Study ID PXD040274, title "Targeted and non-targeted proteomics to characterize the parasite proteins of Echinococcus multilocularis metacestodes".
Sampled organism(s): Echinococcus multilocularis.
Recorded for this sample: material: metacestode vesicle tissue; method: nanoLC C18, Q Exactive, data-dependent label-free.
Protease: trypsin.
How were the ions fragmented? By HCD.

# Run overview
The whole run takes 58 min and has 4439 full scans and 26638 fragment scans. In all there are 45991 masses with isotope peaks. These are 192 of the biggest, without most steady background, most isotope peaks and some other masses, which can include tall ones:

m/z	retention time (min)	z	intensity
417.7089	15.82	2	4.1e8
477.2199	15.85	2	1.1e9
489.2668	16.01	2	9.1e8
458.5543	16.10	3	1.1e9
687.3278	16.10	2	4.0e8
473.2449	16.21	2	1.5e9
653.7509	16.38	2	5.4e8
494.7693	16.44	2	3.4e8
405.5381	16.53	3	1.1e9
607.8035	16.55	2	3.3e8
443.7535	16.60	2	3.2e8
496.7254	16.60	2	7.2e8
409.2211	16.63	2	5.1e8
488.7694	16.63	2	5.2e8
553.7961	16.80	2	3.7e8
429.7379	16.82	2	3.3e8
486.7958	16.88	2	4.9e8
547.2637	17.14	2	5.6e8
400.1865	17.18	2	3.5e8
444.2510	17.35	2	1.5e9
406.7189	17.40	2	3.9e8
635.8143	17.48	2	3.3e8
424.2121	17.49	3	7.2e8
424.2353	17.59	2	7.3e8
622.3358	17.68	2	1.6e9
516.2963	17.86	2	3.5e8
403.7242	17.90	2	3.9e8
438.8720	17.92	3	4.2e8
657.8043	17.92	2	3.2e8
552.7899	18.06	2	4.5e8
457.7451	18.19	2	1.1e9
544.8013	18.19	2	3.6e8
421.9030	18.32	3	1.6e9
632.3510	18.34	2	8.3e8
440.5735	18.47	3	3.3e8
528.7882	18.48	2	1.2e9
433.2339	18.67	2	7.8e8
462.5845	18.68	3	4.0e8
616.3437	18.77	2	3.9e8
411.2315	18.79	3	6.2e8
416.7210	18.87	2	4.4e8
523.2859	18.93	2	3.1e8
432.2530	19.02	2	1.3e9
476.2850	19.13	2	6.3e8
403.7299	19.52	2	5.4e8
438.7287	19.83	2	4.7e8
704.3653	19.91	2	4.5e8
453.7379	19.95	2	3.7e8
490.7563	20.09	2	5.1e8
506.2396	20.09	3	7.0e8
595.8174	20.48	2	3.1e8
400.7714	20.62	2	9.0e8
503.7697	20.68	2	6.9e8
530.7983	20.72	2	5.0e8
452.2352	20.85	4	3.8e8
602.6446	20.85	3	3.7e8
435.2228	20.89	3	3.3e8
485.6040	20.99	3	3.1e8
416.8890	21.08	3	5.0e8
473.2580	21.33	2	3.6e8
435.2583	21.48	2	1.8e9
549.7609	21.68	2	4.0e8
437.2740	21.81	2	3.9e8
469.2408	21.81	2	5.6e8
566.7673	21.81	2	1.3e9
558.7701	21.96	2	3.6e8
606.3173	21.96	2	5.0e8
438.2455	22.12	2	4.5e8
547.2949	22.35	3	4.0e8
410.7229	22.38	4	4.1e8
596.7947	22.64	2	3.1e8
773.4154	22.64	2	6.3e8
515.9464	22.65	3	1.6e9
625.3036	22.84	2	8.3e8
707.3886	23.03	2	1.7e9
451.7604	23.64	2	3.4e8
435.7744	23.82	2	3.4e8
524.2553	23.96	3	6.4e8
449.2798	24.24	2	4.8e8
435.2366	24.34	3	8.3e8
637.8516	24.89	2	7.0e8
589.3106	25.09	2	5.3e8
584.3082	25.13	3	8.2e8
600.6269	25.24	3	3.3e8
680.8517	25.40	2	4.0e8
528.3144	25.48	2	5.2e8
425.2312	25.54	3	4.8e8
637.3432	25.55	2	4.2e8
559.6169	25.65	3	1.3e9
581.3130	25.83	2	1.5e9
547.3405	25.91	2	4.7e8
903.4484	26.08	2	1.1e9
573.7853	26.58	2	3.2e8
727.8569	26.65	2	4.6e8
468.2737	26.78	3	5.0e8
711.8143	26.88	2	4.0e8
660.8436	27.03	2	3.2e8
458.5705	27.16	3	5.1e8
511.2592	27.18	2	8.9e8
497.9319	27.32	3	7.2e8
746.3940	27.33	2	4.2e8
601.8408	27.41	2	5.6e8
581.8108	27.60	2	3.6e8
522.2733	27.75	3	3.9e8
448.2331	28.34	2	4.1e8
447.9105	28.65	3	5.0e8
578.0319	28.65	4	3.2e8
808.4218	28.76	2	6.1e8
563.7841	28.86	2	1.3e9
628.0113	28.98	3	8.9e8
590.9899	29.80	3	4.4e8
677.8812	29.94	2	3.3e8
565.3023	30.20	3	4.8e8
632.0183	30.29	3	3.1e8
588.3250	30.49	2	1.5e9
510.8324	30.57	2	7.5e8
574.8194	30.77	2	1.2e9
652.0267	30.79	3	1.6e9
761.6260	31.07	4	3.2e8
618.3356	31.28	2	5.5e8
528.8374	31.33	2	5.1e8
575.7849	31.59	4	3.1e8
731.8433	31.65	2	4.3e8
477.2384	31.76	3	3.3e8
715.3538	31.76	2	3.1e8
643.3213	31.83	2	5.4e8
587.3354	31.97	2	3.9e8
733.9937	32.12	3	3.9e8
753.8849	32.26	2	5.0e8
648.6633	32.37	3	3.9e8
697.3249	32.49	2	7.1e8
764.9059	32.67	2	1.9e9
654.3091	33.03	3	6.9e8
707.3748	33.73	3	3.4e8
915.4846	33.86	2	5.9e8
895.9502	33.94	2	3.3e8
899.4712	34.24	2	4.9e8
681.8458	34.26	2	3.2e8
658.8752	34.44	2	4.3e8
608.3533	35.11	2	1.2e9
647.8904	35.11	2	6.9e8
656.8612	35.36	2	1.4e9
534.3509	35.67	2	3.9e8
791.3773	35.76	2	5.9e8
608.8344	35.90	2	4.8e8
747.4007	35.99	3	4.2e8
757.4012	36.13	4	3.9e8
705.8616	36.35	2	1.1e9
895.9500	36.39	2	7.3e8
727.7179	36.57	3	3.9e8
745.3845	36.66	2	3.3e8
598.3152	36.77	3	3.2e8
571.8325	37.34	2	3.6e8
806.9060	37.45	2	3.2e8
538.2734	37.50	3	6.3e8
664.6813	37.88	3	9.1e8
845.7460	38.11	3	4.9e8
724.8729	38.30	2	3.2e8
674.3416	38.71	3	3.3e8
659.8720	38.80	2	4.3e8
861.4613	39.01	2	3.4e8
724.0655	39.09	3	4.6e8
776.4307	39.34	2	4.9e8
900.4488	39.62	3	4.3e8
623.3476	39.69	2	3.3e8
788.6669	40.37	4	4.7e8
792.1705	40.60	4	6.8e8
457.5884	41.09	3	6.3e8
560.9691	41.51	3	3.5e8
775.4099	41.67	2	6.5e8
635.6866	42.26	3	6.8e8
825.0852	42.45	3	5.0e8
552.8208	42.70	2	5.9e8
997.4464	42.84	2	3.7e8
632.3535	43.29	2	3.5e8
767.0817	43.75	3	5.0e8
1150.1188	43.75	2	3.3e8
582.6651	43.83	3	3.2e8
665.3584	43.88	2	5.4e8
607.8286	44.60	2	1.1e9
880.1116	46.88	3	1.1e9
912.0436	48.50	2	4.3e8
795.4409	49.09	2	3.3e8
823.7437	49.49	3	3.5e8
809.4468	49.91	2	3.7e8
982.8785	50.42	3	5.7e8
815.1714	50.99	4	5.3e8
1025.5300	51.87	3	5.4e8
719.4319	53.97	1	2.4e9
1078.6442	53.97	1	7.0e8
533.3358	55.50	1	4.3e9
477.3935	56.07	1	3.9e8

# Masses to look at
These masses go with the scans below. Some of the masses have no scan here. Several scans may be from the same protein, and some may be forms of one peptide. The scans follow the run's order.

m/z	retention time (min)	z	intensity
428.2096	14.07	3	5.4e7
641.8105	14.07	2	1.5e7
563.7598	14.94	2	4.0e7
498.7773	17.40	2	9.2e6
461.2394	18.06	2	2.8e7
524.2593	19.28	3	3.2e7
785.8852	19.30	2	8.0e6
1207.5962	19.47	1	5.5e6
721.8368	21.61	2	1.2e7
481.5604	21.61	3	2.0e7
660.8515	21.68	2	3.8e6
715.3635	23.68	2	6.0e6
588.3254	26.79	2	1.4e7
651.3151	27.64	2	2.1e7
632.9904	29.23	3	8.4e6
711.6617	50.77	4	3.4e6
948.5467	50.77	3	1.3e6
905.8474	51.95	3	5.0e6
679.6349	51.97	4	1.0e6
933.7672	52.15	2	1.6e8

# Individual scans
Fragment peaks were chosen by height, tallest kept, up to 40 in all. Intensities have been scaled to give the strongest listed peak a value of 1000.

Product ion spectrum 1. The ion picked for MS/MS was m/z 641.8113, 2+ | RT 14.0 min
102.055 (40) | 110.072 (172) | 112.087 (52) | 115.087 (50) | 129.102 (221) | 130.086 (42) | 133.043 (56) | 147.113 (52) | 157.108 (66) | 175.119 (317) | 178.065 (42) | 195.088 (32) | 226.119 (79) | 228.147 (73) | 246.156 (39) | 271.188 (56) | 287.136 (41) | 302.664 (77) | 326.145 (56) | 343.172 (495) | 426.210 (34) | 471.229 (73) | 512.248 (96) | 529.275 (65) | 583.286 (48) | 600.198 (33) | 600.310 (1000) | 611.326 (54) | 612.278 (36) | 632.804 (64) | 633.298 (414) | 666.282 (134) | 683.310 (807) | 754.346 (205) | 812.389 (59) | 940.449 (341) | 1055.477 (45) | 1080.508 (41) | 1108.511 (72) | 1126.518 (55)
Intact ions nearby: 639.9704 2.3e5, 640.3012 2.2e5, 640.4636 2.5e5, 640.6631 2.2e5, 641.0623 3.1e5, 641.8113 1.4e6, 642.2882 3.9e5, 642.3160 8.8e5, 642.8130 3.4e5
Proposed peptides:
1) RADGAPDAPQER, probability 0.99
Protein: 60S ribosomal protein L7a (EmuJ_000887400, A0A068YD67)
Peak assignments:
600.310 y5
683.310 b7
343.172 b3
633.298 prec-NH3^2+
940.449 y9
175.119 y1
754.346 b8
666.282 b7-NH3
512.248 y4-NH3
226.119 int(PQ)
228.147 b2
471.229 b5
1108.511 b11
157.108 y1-H2O
529.275 y4
632.804 prec-H2O^2+
812.389 y7
326.145 b3-NH3
1126.518 y11
112.087 R-NH3 immonium
583.286 y5-NH3
1055.477 y10
1080.508 a11
287.136 y2-NH3
102.055 E immonium
426.210 b9^2+

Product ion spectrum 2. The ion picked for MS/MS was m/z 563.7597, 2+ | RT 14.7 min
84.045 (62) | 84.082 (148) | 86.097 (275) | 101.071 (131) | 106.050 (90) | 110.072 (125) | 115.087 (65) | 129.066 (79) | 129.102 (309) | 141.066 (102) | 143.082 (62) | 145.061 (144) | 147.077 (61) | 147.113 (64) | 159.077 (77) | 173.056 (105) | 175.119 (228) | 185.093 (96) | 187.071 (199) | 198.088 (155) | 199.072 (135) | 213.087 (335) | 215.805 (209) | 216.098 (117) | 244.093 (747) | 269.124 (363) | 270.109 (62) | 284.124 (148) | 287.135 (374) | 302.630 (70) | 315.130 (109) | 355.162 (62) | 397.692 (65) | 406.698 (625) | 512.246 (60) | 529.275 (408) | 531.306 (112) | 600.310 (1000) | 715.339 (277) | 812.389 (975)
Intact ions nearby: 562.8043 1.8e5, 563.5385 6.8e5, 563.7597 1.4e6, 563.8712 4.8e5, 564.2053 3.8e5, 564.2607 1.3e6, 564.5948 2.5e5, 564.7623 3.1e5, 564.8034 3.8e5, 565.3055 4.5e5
Against scan 1, the neutral mass is about 156.10 Da lighter. Shared peaks include scan 1's y1, y4, y5 and y7. Shifted by that mass: that scan's b3 to 187.071 (b2 here), b5 to 315.130 (b4 here).
Proposed peptides:
1) ADGAPDAPQER, probability 0.99
Protein: 60S ribosomal protein L7a (EmuJ_000887400, A0A068YD67)
Peak assignments:
600.310 y5
812.389 y7
244.093 b3
406.698 y7^2+
529.275 y4
287.135 y2-NH3
213.087 int(PD)
715.339 y6
175.119 y1
187.071 b2
284.124 int(APD)
145.061 int(DG-CO)
101.071 Q immonium
216.098 a3
315.130 b4
173.056 int(DG)
185.093 int(PD-CO)
129.066 int(GA)
159.077 a2
397.692 y7-H2O^2+
355.162 int(PQE)
84.045 E-H2O immonium
512.246 y4-NH3

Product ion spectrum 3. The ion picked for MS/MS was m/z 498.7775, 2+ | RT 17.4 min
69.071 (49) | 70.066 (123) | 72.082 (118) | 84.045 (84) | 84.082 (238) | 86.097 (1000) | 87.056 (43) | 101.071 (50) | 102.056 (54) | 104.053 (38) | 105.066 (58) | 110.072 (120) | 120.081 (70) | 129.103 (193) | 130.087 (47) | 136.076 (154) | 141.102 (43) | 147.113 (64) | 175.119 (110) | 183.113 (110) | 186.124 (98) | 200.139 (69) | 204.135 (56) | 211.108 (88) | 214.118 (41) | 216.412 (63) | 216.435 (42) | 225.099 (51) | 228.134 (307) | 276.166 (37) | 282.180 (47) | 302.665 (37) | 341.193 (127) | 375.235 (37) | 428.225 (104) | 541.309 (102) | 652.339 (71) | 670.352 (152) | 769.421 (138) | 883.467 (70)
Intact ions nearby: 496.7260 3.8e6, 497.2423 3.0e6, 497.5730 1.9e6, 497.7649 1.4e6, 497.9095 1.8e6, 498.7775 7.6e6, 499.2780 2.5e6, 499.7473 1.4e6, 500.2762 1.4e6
Proposed peptides:
1) INVELSHGK, probability 0.99
Protein: RNA binding protein 4 (EmuJ_000536700, A0A068Y053)
Peak assignments:
86.097 L/I immonium
228.134 b2
84.082 K-NH3 immonium
129.103 y1-H2O
670.352 y6
769.421 y7
341.193 y3
110.072 H immonium
72.082 V immonium
428.225 y4
541.309 y5
186.124 y2-H2O
211.108 b2-NH3
84.045 E-H2O immonium
652.339 y6-H2O
883.467 y8
200.139 a2
147.113 y1
204.135 y2
102.056 E immonium
225.099 int(SH)
130.087 y1-NH3
87.056 N immonium
214.118 int(NV)

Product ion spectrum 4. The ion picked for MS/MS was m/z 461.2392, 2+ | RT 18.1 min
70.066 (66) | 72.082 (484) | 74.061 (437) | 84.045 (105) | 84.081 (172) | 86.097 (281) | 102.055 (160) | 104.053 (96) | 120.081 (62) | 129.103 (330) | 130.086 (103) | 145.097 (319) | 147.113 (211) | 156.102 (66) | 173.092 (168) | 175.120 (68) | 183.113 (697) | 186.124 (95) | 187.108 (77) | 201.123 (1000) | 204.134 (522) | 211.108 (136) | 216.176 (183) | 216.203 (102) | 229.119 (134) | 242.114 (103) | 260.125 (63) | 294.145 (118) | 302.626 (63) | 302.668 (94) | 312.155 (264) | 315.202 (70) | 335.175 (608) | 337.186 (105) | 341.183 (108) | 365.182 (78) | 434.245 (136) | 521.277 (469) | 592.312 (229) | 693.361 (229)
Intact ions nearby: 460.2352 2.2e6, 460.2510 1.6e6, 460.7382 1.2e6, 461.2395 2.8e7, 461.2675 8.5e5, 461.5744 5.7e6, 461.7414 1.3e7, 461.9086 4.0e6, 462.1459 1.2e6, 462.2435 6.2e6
Proposed peptides:
1) EVTASVMGK, probability 0.99
Protein: 60S ribosomal protein L7a (EmuJ_000887400, A0A068YD67)
Peak assignments:
201.123 a2
335.175 y3
204.134 y2
72.082 V immonium
521.277 y5
74.061 T immonium
129.103 y1-H2O
145.097 int(TA-CO)
312.155 b3-H2O
592.312 y6
693.361 y7
147.113 y1
84.081 K-NH3 immonium
173.092 int(TA)
102.055 a1
211.108 b2-H2O
434.245 y4
229.119 b2
84.045 E-H2O immonium
130.086 y1-NH3
242.114 int(TAS-H2O)
104.053 M immonium
186.124 y2-H2O
187.108 y2-NH3
260.125 int(TAS)

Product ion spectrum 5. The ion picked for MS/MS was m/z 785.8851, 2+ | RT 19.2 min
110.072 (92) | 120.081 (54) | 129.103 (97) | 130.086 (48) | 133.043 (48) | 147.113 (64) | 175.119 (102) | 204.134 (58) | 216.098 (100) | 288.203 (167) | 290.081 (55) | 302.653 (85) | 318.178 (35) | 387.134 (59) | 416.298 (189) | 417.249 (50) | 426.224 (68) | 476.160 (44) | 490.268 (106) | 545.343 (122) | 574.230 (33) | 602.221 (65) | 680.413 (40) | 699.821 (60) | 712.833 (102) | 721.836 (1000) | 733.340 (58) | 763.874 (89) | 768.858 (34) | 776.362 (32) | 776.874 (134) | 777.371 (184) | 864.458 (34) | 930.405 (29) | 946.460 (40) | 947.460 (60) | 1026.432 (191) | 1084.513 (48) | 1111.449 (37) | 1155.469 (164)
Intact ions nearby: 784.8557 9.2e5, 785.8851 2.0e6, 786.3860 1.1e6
Proposed peptides:
1) TNFNDRYDEIRK, probability 0.90
Protein: 60S ribosomal protein L7a (EmuJ_000887400, A0A068YD67)
Peak assignments:
1026.432 b8
416.298 y3
777.371 prec-NH3^2+
1155.469 b9
776.874 prec-H2O^2+
545.343 y4
490.268 y7^2+
712.833 b11^2+
216.098 b2
129.103 y1-H2O
147.113 y1
120.081 F immonium
130.086 y1-NH3
574.230 b5-H2O

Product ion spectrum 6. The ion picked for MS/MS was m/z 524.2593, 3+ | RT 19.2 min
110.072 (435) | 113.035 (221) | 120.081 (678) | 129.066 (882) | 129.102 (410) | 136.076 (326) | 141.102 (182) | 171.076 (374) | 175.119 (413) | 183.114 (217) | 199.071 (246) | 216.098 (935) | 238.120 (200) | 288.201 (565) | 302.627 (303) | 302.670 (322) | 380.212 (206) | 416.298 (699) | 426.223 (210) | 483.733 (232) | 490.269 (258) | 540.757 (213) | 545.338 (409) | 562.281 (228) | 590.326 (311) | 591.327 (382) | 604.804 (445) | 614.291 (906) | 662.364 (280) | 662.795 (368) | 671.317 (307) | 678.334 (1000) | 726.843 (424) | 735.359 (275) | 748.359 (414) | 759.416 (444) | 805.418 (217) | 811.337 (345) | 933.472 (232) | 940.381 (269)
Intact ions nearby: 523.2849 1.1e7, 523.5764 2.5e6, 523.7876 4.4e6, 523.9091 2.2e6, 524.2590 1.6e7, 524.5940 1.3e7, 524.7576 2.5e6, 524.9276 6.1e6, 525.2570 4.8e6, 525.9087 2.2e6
Same neutral mass as scan 5, at another charge and at about the same time. Shared peaks include that scan's b2, y3, y4 and y7^2+.
Proposed peptides:
1) TNFNDRYDEIRK, probability 0.99
Protein: 60S ribosomal protein L7a (EmuJ_000887400, A0A068YD67)
Peak assignments:
678.334 y10^2+
216.098 b2
416.298 y3
120.081 F immonium
604.804 y9^2+
726.843 y11-NH3^2+
129.102 y1-H2O
545.338 y4
136.076 Y immonium
735.359 y11^2+
490.269 y7^2+
199.071 b2-NH3
805.418 y6-H2O

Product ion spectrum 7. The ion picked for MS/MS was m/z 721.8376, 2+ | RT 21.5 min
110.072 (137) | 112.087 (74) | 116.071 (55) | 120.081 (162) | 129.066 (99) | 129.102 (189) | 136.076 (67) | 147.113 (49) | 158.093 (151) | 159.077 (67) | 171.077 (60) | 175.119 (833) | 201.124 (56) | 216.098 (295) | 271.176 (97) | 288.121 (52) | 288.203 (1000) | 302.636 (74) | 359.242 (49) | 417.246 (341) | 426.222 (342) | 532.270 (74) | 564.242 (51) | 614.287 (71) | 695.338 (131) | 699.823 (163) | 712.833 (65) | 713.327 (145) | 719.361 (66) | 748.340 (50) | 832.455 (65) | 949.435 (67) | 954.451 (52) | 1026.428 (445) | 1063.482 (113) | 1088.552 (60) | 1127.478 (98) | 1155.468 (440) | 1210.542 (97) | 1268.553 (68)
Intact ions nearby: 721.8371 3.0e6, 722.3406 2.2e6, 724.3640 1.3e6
Against scan 5, the neutral mass is about 128.10 Da lighter. Recurring here: scan 5's b2, b8 and b9. Moved by the same mass, divided by the ion's charge: that scan's y3 to 288.203 (y2 here), y4 to 417.246 (y3 here), y7^2+ to 426.222 (y6^2+ here).
Proposed peptides:
1) TNFNDRYDEIR, probability 0.99
Protein: 60S ribosomal protein L7a (EmuJ_000887400, A0A068YD67)
Peak assignments:
288.203 y2
175.119 y1
1026.428 b8
1155.468 b9
426.222 y6^2+
417.246 y3
216.098 b2
120.081 F immonium
158.093 y1-NH3
713.327 prec-NH3^2+
695.338 y5
1063.482 y8-NH3
1127.478 a9
271.176 y2-NH3
1210.542 y9-NH3
532.270 y4
112.087 R-NH3 immonium
614.287 y9^2+
1268.553 b10
136.076 Y immonium
949.435 y7-NH3
712.833 prec-H2O^2+
564.242 int(RYDE)
748.340 b6

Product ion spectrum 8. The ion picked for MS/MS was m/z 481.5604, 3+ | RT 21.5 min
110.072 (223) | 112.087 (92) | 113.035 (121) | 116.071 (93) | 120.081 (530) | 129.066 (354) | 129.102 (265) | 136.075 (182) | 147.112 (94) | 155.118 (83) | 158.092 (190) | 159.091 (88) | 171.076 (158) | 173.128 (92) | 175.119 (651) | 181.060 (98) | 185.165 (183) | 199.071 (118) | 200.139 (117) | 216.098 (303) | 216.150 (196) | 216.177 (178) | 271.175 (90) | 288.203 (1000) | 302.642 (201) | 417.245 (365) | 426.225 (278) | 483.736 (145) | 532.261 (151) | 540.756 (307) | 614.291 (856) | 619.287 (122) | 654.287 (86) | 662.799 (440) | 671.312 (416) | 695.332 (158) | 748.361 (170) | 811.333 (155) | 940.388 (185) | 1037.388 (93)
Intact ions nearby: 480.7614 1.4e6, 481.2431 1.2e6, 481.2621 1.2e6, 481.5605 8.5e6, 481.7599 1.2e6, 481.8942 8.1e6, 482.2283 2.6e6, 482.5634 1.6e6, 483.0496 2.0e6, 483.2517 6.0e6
The same neutral mass as scan 7, at another charge and at about the same time. Recurring here: scan 7's b2, y1, y2, y3, y5, y6^2+ and y9^2+.
Proposed peptides:
1) TNFNDRYDEIR, probability 0.99
Protein: 60S ribosomal protein L7a (EmuJ_000887400, A0A068YD67)
Peak assignments:
288.203 y2
614.291 y9^2+
175.119 y1
120.081 F immonium
662.799 y10-NH3^2+
671.312 y10^2+
417.245 y3
540.756 y8^2+
216.098 b2
426.225 y6^2+
158.092 y1-NH3
136.075 Y immonium
695.332 y5
483.736 y7^2+
199.071 b2-NH3
112.087 R-NH3 immonium
271.175 y2-NH3

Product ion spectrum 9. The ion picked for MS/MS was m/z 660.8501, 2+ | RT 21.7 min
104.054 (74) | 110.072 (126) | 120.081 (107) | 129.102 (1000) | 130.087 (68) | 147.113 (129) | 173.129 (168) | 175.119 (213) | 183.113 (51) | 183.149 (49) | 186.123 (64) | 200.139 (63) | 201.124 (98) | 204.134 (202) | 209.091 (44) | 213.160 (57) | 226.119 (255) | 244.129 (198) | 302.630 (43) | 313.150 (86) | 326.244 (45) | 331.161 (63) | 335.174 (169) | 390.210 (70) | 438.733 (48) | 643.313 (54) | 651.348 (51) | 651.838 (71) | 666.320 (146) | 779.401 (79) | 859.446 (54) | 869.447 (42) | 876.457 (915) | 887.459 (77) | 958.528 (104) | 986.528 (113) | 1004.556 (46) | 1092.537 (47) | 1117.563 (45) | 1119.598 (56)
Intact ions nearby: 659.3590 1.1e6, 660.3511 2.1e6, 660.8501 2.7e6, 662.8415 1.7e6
Compared with scan 4, the neutral mass is about 399.22 Da heavier. Shared peaks include scan 4's y1, y2 and y3.
Proposed peptides:
1) SGVREVTASVMGK, probability 0.90
Protein: 60S ribosomal protein L7a (EmuJ_000887400, A0A068YD67)
Peak assignments:
129.102 y1-H2O
226.119 b3-H2O
204.134 y2
244.129 b3
335.174 y3
147.113 y1
986.528 b10
958.528 a10
887.459 b9
104.054 M immonium
130.087 y1-NH3
186.123 y2-H2O
1117.563 b11
869.447 b9-H2O

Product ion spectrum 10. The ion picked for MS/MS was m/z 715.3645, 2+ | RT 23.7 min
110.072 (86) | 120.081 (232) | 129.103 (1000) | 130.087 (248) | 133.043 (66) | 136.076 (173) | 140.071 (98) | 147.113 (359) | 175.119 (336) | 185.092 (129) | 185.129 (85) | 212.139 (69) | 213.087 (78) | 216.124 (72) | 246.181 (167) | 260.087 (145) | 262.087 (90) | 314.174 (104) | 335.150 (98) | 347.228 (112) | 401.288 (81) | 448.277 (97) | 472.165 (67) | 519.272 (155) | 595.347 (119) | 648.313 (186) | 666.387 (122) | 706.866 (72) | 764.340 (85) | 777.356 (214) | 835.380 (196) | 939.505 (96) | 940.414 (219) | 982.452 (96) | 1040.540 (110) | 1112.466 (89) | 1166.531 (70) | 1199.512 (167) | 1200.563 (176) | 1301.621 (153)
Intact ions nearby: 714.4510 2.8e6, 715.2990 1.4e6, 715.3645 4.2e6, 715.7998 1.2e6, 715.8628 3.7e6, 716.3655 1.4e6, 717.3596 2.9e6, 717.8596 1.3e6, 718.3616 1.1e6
Proposed peptides:
1) KTC[Carbamidomethyl]TC[Carbamidomethyl]LAFTTVK, probability 0.99
Protein: 60S ribosomal protein L7a (EmuJ_000887400, A0A068YD67)
Peak assignments:
129.103 y1-H2O
147.113 y1
130.087 y1-NH3
120.081 F immonium
835.380 b7
1200.563 y10
246.181 y2
1301.621 y11
666.387 y6
595.347 y5
347.228 y3
1040.540 y9
448.277 y4
982.452 b8
939.505 y8
764.340 b6
1166.531 b10-H2O
212.139 b2-H2O
133.043 C(cam) immonium
Likely interfering peptide: ETSGDYEEALC[Carbamidomethyl]R [z=2] - y1 175.119, y2 335.150, y4 519.272, y5 648.313, y6 777.356, y7 940.414, y9 1112.466

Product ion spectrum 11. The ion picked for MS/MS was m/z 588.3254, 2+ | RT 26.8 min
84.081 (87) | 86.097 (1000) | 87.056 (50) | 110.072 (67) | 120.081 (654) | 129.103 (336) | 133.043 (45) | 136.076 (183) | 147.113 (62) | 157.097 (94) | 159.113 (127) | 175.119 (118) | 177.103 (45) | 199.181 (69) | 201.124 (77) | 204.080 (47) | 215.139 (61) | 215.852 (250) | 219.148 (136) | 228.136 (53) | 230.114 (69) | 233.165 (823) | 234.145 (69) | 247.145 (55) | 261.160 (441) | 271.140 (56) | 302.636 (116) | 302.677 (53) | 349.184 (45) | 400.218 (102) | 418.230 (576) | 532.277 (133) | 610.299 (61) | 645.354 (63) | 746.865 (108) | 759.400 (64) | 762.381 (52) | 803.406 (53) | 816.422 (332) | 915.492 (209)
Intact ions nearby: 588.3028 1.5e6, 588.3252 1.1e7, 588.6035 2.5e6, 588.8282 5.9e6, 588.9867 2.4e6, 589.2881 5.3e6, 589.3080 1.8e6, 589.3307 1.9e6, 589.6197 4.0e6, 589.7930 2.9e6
Proposed peptides:
1) IFVGNLNPSSK, probability 0.99
Protein: RNA binding protein 4 (EmuJ_000536700, A0A068Y053)
Peak assignments:
86.097 L/I immonium
233.165 a2
120.081 F immonium
418.230 y4
261.160 b2
129.103 y1-H2O
816.422 y8
915.492 y9
219.148 int(FV-CO)
532.277 y5
400.218 y4-H2O
157.097 int(VG)
84.081 K-NH3 immonium
234.145 y2
759.400 y7
645.354 y6
147.113 y1
271.140 int(VGN)
247.145 int(FV)
228.136 int(NL)
87.056 N immonium

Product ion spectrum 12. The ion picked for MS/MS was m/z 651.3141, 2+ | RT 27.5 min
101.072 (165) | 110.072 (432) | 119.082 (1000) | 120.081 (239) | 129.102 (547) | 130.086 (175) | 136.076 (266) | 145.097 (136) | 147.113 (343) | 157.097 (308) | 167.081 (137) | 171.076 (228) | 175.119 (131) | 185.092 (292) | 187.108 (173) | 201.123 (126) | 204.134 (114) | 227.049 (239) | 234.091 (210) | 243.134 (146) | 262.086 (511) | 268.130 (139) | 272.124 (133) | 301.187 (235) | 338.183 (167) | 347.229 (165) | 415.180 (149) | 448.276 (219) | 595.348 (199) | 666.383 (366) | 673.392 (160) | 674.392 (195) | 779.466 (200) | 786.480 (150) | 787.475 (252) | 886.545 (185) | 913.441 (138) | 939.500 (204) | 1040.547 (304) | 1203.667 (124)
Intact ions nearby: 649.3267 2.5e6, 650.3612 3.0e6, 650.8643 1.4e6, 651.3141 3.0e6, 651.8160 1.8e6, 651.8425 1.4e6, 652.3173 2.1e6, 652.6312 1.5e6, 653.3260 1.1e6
Against scan 10, this peptide measures about 128.10 Da lighter. Recurring here: that scan's y1, y3, y4, y5, y6, y8 and y9.
Proposed peptides:
1) TC[Carbamidomethyl]TC[Carbamidomethyl]LAFTTVK, probability 0.99
Protein: 60S ribosomal protein L7a (EmuJ_000887400, A0A068YD67)
Peak assignments:
129.102 y1-H2O
262.086 b2
666.383 y6
147.113 y1
1040.547 y9
120.081 F immonium
448.276 y4
234.091 a2
939.500 y8
779.466 y7
595.348 y5
130.086 y1-NH3
347.229 y3

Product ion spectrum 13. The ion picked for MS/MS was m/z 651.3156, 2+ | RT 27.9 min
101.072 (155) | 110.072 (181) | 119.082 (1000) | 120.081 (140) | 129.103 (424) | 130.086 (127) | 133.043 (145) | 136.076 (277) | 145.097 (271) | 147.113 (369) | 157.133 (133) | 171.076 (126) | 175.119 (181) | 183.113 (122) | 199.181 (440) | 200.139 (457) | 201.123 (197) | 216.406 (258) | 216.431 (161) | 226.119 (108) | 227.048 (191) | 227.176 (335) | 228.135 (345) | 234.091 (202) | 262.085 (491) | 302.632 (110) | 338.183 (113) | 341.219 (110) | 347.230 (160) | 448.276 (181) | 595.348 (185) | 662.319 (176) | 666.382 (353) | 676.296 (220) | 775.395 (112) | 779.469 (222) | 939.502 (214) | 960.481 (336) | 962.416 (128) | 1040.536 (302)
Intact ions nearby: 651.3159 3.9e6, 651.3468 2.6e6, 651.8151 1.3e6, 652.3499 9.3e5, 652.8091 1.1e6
Same precursor as scan 12 and at about the same time. Recurring here: that scan's y1, y3, y4, y5, y6, y7, y8 and y9.
Proposed peptides:
1) TC[Carbamidomethyl]TC[Carbamidomethyl]LAFTTVK, probability 0.99
Protein: 60S ribosomal protein L7a (EmuJ_000887400, A0A068YD67)
Peak assignments:
262.085 b2
129.103 y1-H2O
147.113 y1
666.382 y6
1040.536 y9
779.469 y7
939.502 y8
234.091 a2
595.348 y5
448.276 y4
347.230 y3
133.043 C(cam) immonium
120.081 F immonium
130.086 y1-NH3

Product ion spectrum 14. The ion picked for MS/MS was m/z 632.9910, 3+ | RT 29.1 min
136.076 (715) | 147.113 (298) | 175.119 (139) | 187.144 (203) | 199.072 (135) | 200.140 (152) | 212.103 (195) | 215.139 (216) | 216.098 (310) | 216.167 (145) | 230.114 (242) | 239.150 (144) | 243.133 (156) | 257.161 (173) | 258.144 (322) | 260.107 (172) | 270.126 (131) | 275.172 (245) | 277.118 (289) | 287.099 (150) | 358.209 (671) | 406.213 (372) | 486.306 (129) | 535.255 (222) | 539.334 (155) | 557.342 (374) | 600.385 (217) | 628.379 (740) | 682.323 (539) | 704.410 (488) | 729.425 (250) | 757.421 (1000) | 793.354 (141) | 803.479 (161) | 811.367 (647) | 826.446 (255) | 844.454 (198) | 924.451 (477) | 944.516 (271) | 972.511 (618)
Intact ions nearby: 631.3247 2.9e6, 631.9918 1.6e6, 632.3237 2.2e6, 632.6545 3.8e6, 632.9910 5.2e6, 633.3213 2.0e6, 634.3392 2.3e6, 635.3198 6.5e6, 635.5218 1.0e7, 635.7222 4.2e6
Proposed peptides: no confident match

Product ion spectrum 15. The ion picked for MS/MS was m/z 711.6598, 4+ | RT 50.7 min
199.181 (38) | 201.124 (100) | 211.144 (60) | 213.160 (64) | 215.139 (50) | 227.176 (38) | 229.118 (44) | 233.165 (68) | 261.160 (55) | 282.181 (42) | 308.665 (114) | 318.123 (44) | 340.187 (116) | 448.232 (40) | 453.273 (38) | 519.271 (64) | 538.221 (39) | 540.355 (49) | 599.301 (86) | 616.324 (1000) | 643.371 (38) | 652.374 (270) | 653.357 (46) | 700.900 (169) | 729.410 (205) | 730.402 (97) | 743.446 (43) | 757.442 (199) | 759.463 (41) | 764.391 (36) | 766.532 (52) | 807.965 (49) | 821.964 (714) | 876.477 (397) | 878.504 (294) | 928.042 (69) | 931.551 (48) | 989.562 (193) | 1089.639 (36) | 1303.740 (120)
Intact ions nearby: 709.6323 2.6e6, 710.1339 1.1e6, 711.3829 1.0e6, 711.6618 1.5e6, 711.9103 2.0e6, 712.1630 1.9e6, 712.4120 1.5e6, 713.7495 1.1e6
Proposed peptides:
1) KAQLVLIAHDVDPIEIVLFLPALC[Carbamidomethyl]R, probability 0.99
Protein: 60S ribosomal protein L7a (EmuJ_000887400, A0A068YD67)
Peak assignments:
616.324 y5
821.964 b15^2+
876.477 y7
878.504 b16^2+
652.374 b12^2+
729.410 y6
757.442 b14^2+
989.562 y8
700.900 b13^2+
1303.740 b12
340.187 int(PIE)
308.665 y5^2+
599.301 y5-NH3
928.042 b17^2+
233.165 int(LF-CO)
213.160 int(LV)
519.271 y4
211.144 int(PI)
261.160 int(LF)
540.355 b5
318.123 y2-NH3
743.446 b20^3+
282.181 int(LPA)
448.232 y3
643.371 b12-H2O^2+
453.273 int(PIEI)
199.181 int(LI-CO)
227.176 int(LI)
1089.639 b10

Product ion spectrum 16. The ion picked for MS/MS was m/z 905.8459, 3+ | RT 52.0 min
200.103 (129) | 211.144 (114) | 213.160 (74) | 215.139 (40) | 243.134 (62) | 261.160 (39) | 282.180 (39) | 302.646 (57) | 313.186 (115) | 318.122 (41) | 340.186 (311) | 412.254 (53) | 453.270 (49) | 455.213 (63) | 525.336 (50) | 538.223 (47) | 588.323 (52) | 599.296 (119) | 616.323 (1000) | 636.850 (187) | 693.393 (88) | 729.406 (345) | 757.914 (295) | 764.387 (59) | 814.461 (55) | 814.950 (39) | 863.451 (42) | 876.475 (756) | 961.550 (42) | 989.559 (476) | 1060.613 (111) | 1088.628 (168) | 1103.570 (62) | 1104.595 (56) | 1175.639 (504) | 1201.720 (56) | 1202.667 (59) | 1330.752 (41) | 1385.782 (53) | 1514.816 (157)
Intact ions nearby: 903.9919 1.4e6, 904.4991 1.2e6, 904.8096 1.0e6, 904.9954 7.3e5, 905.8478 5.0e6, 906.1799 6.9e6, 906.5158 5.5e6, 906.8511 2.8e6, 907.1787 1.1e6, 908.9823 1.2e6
Compared with scan 15, this peptide measures about 128.09 Da lighter. Shared peaks include scan 15's y5, y6, y7 and y8. Moved by the same mass, divided by the ion's charge: that scan's b5 to 412.254 (b4 here), b10 to 961.550 (b9 here), b12 to 1175.639 (b11 here), b12^2+ to 588.323 (b11^2+ here), b13^2+ to 636.850 (b12^2+ here).
Proposed peptides:
1) AQLVLIAHDVDPIEIVLFLPALC[Carbamidomethyl]R, probability 0.99
Protein: 60S ribosomal protein L7a (EmuJ_000887400, A0A068YD67)
Peak assignments:
616.323 y5
876.475 y7
1175.639 b11
989.559 y8
729.406 y6
340.186 int(PIE)
757.914 b14^2+
636.850 b12^2+
1088.628 y9
1514.816 b14
200.103 b2
599.296 y5-NH3
313.186 b3
211.144 int(PI)
1060.613 b10
693.393 b13^2+
213.160 int(LV)
455.213 int(DPIE)
243.134 int(IE)
1201.720 y10
814.461 b15^2+
1385.782 b13
412.254 b4
588.323 b11^2+
525.336 b5
453.270 int(PIEI)
961.550 b9
1330.752 y11
318.122 y2-NH3
215.139 int(IE-CO)
261.160 int(LF)
282.180 int(LPA)

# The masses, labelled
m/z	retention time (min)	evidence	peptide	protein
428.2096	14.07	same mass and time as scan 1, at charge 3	RADGAPDAPQER	60S ribosomal protein L7a (A0A068YD67)
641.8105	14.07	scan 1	RADGAPDAPQER	60S ribosomal protein L7a (A0A068YD67)
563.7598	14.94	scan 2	ADGAPDAPQER	60S ribosomal protein L7a (A0A068YD67)
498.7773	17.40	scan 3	INVELSHGK	RNA binding protein 4 (A0A068Y053)
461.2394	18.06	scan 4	EVTASVMGK	60S ribosomal protein L7a (A0A068YD67)
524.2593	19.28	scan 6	TNFNDRYDEIRK	60S ribosomal protein L7a (A0A068YD67)
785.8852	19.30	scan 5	TNFNDRYDEIRK	60S ribosomal protein L7a (A0A068YD67)
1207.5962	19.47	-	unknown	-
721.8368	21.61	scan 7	TNFNDRYDEIR	60S ribosomal protein L7a (A0A068YD67)
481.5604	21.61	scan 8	TNFNDRYDEIR	60S ribosomal protein L7a (A0A068YD67)
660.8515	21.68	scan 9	SGVREVTASVMGK	60S ribosomal protein L7a (A0A068YD67)
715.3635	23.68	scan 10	KTC[Carbamidomethyl]TC[Carbamidomethyl]LAFTTVK	60S ribosomal protein L7a (A0A068YD67)
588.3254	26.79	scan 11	IFVGNLNPSSK	RNA binding protein 4 (A0A068Y053)
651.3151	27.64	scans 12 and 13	TC[Carbamidomethyl]TC[Carbamidomethyl]LAFTTVK	60S ribosomal protein L7a (A0A068YD67)
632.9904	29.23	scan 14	unknown	-
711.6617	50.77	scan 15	KAQLVLIAHDVDPIEIVLFLPALC[Carbamidomethyl]R	60S ribosomal protein L7a (A0A068YD67)
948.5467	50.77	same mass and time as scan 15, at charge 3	KAQLVLIAHDVDPIEIVLFLPALC[Carbamidomethyl]R	60S ribosomal protein L7a (A0A068YD67)
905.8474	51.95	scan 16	AQLVLIAHDVDPIEIVLFLPALC[Carbamidomethyl]R	60S ribosomal protein L7a (A0A068YD67)
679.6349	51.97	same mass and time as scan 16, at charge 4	AQLVLIAHDVDPIEIVLFLPALC[Carbamidomethyl]R	60S ribosomal protein L7a (A0A068YD67)
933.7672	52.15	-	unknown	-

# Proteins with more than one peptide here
- Scans 1, 2, 4, 5, 6, 7, 8, 9, 10, 12, 13, 15 and 16: 10 peptides of 60S ribosomal protein L7a (EmuJ_000887400, A0A068YD67). These scans cover residues 152-163, 169-206, 228-239 and 255-266 of its 297 residues.
- Scans 3 and 11: 2 peptides of RNA binding protein 4 (EmuJ_000536700, A0A068Y053). These scans cover residues 4-14 and 65-73 of its 337 residues.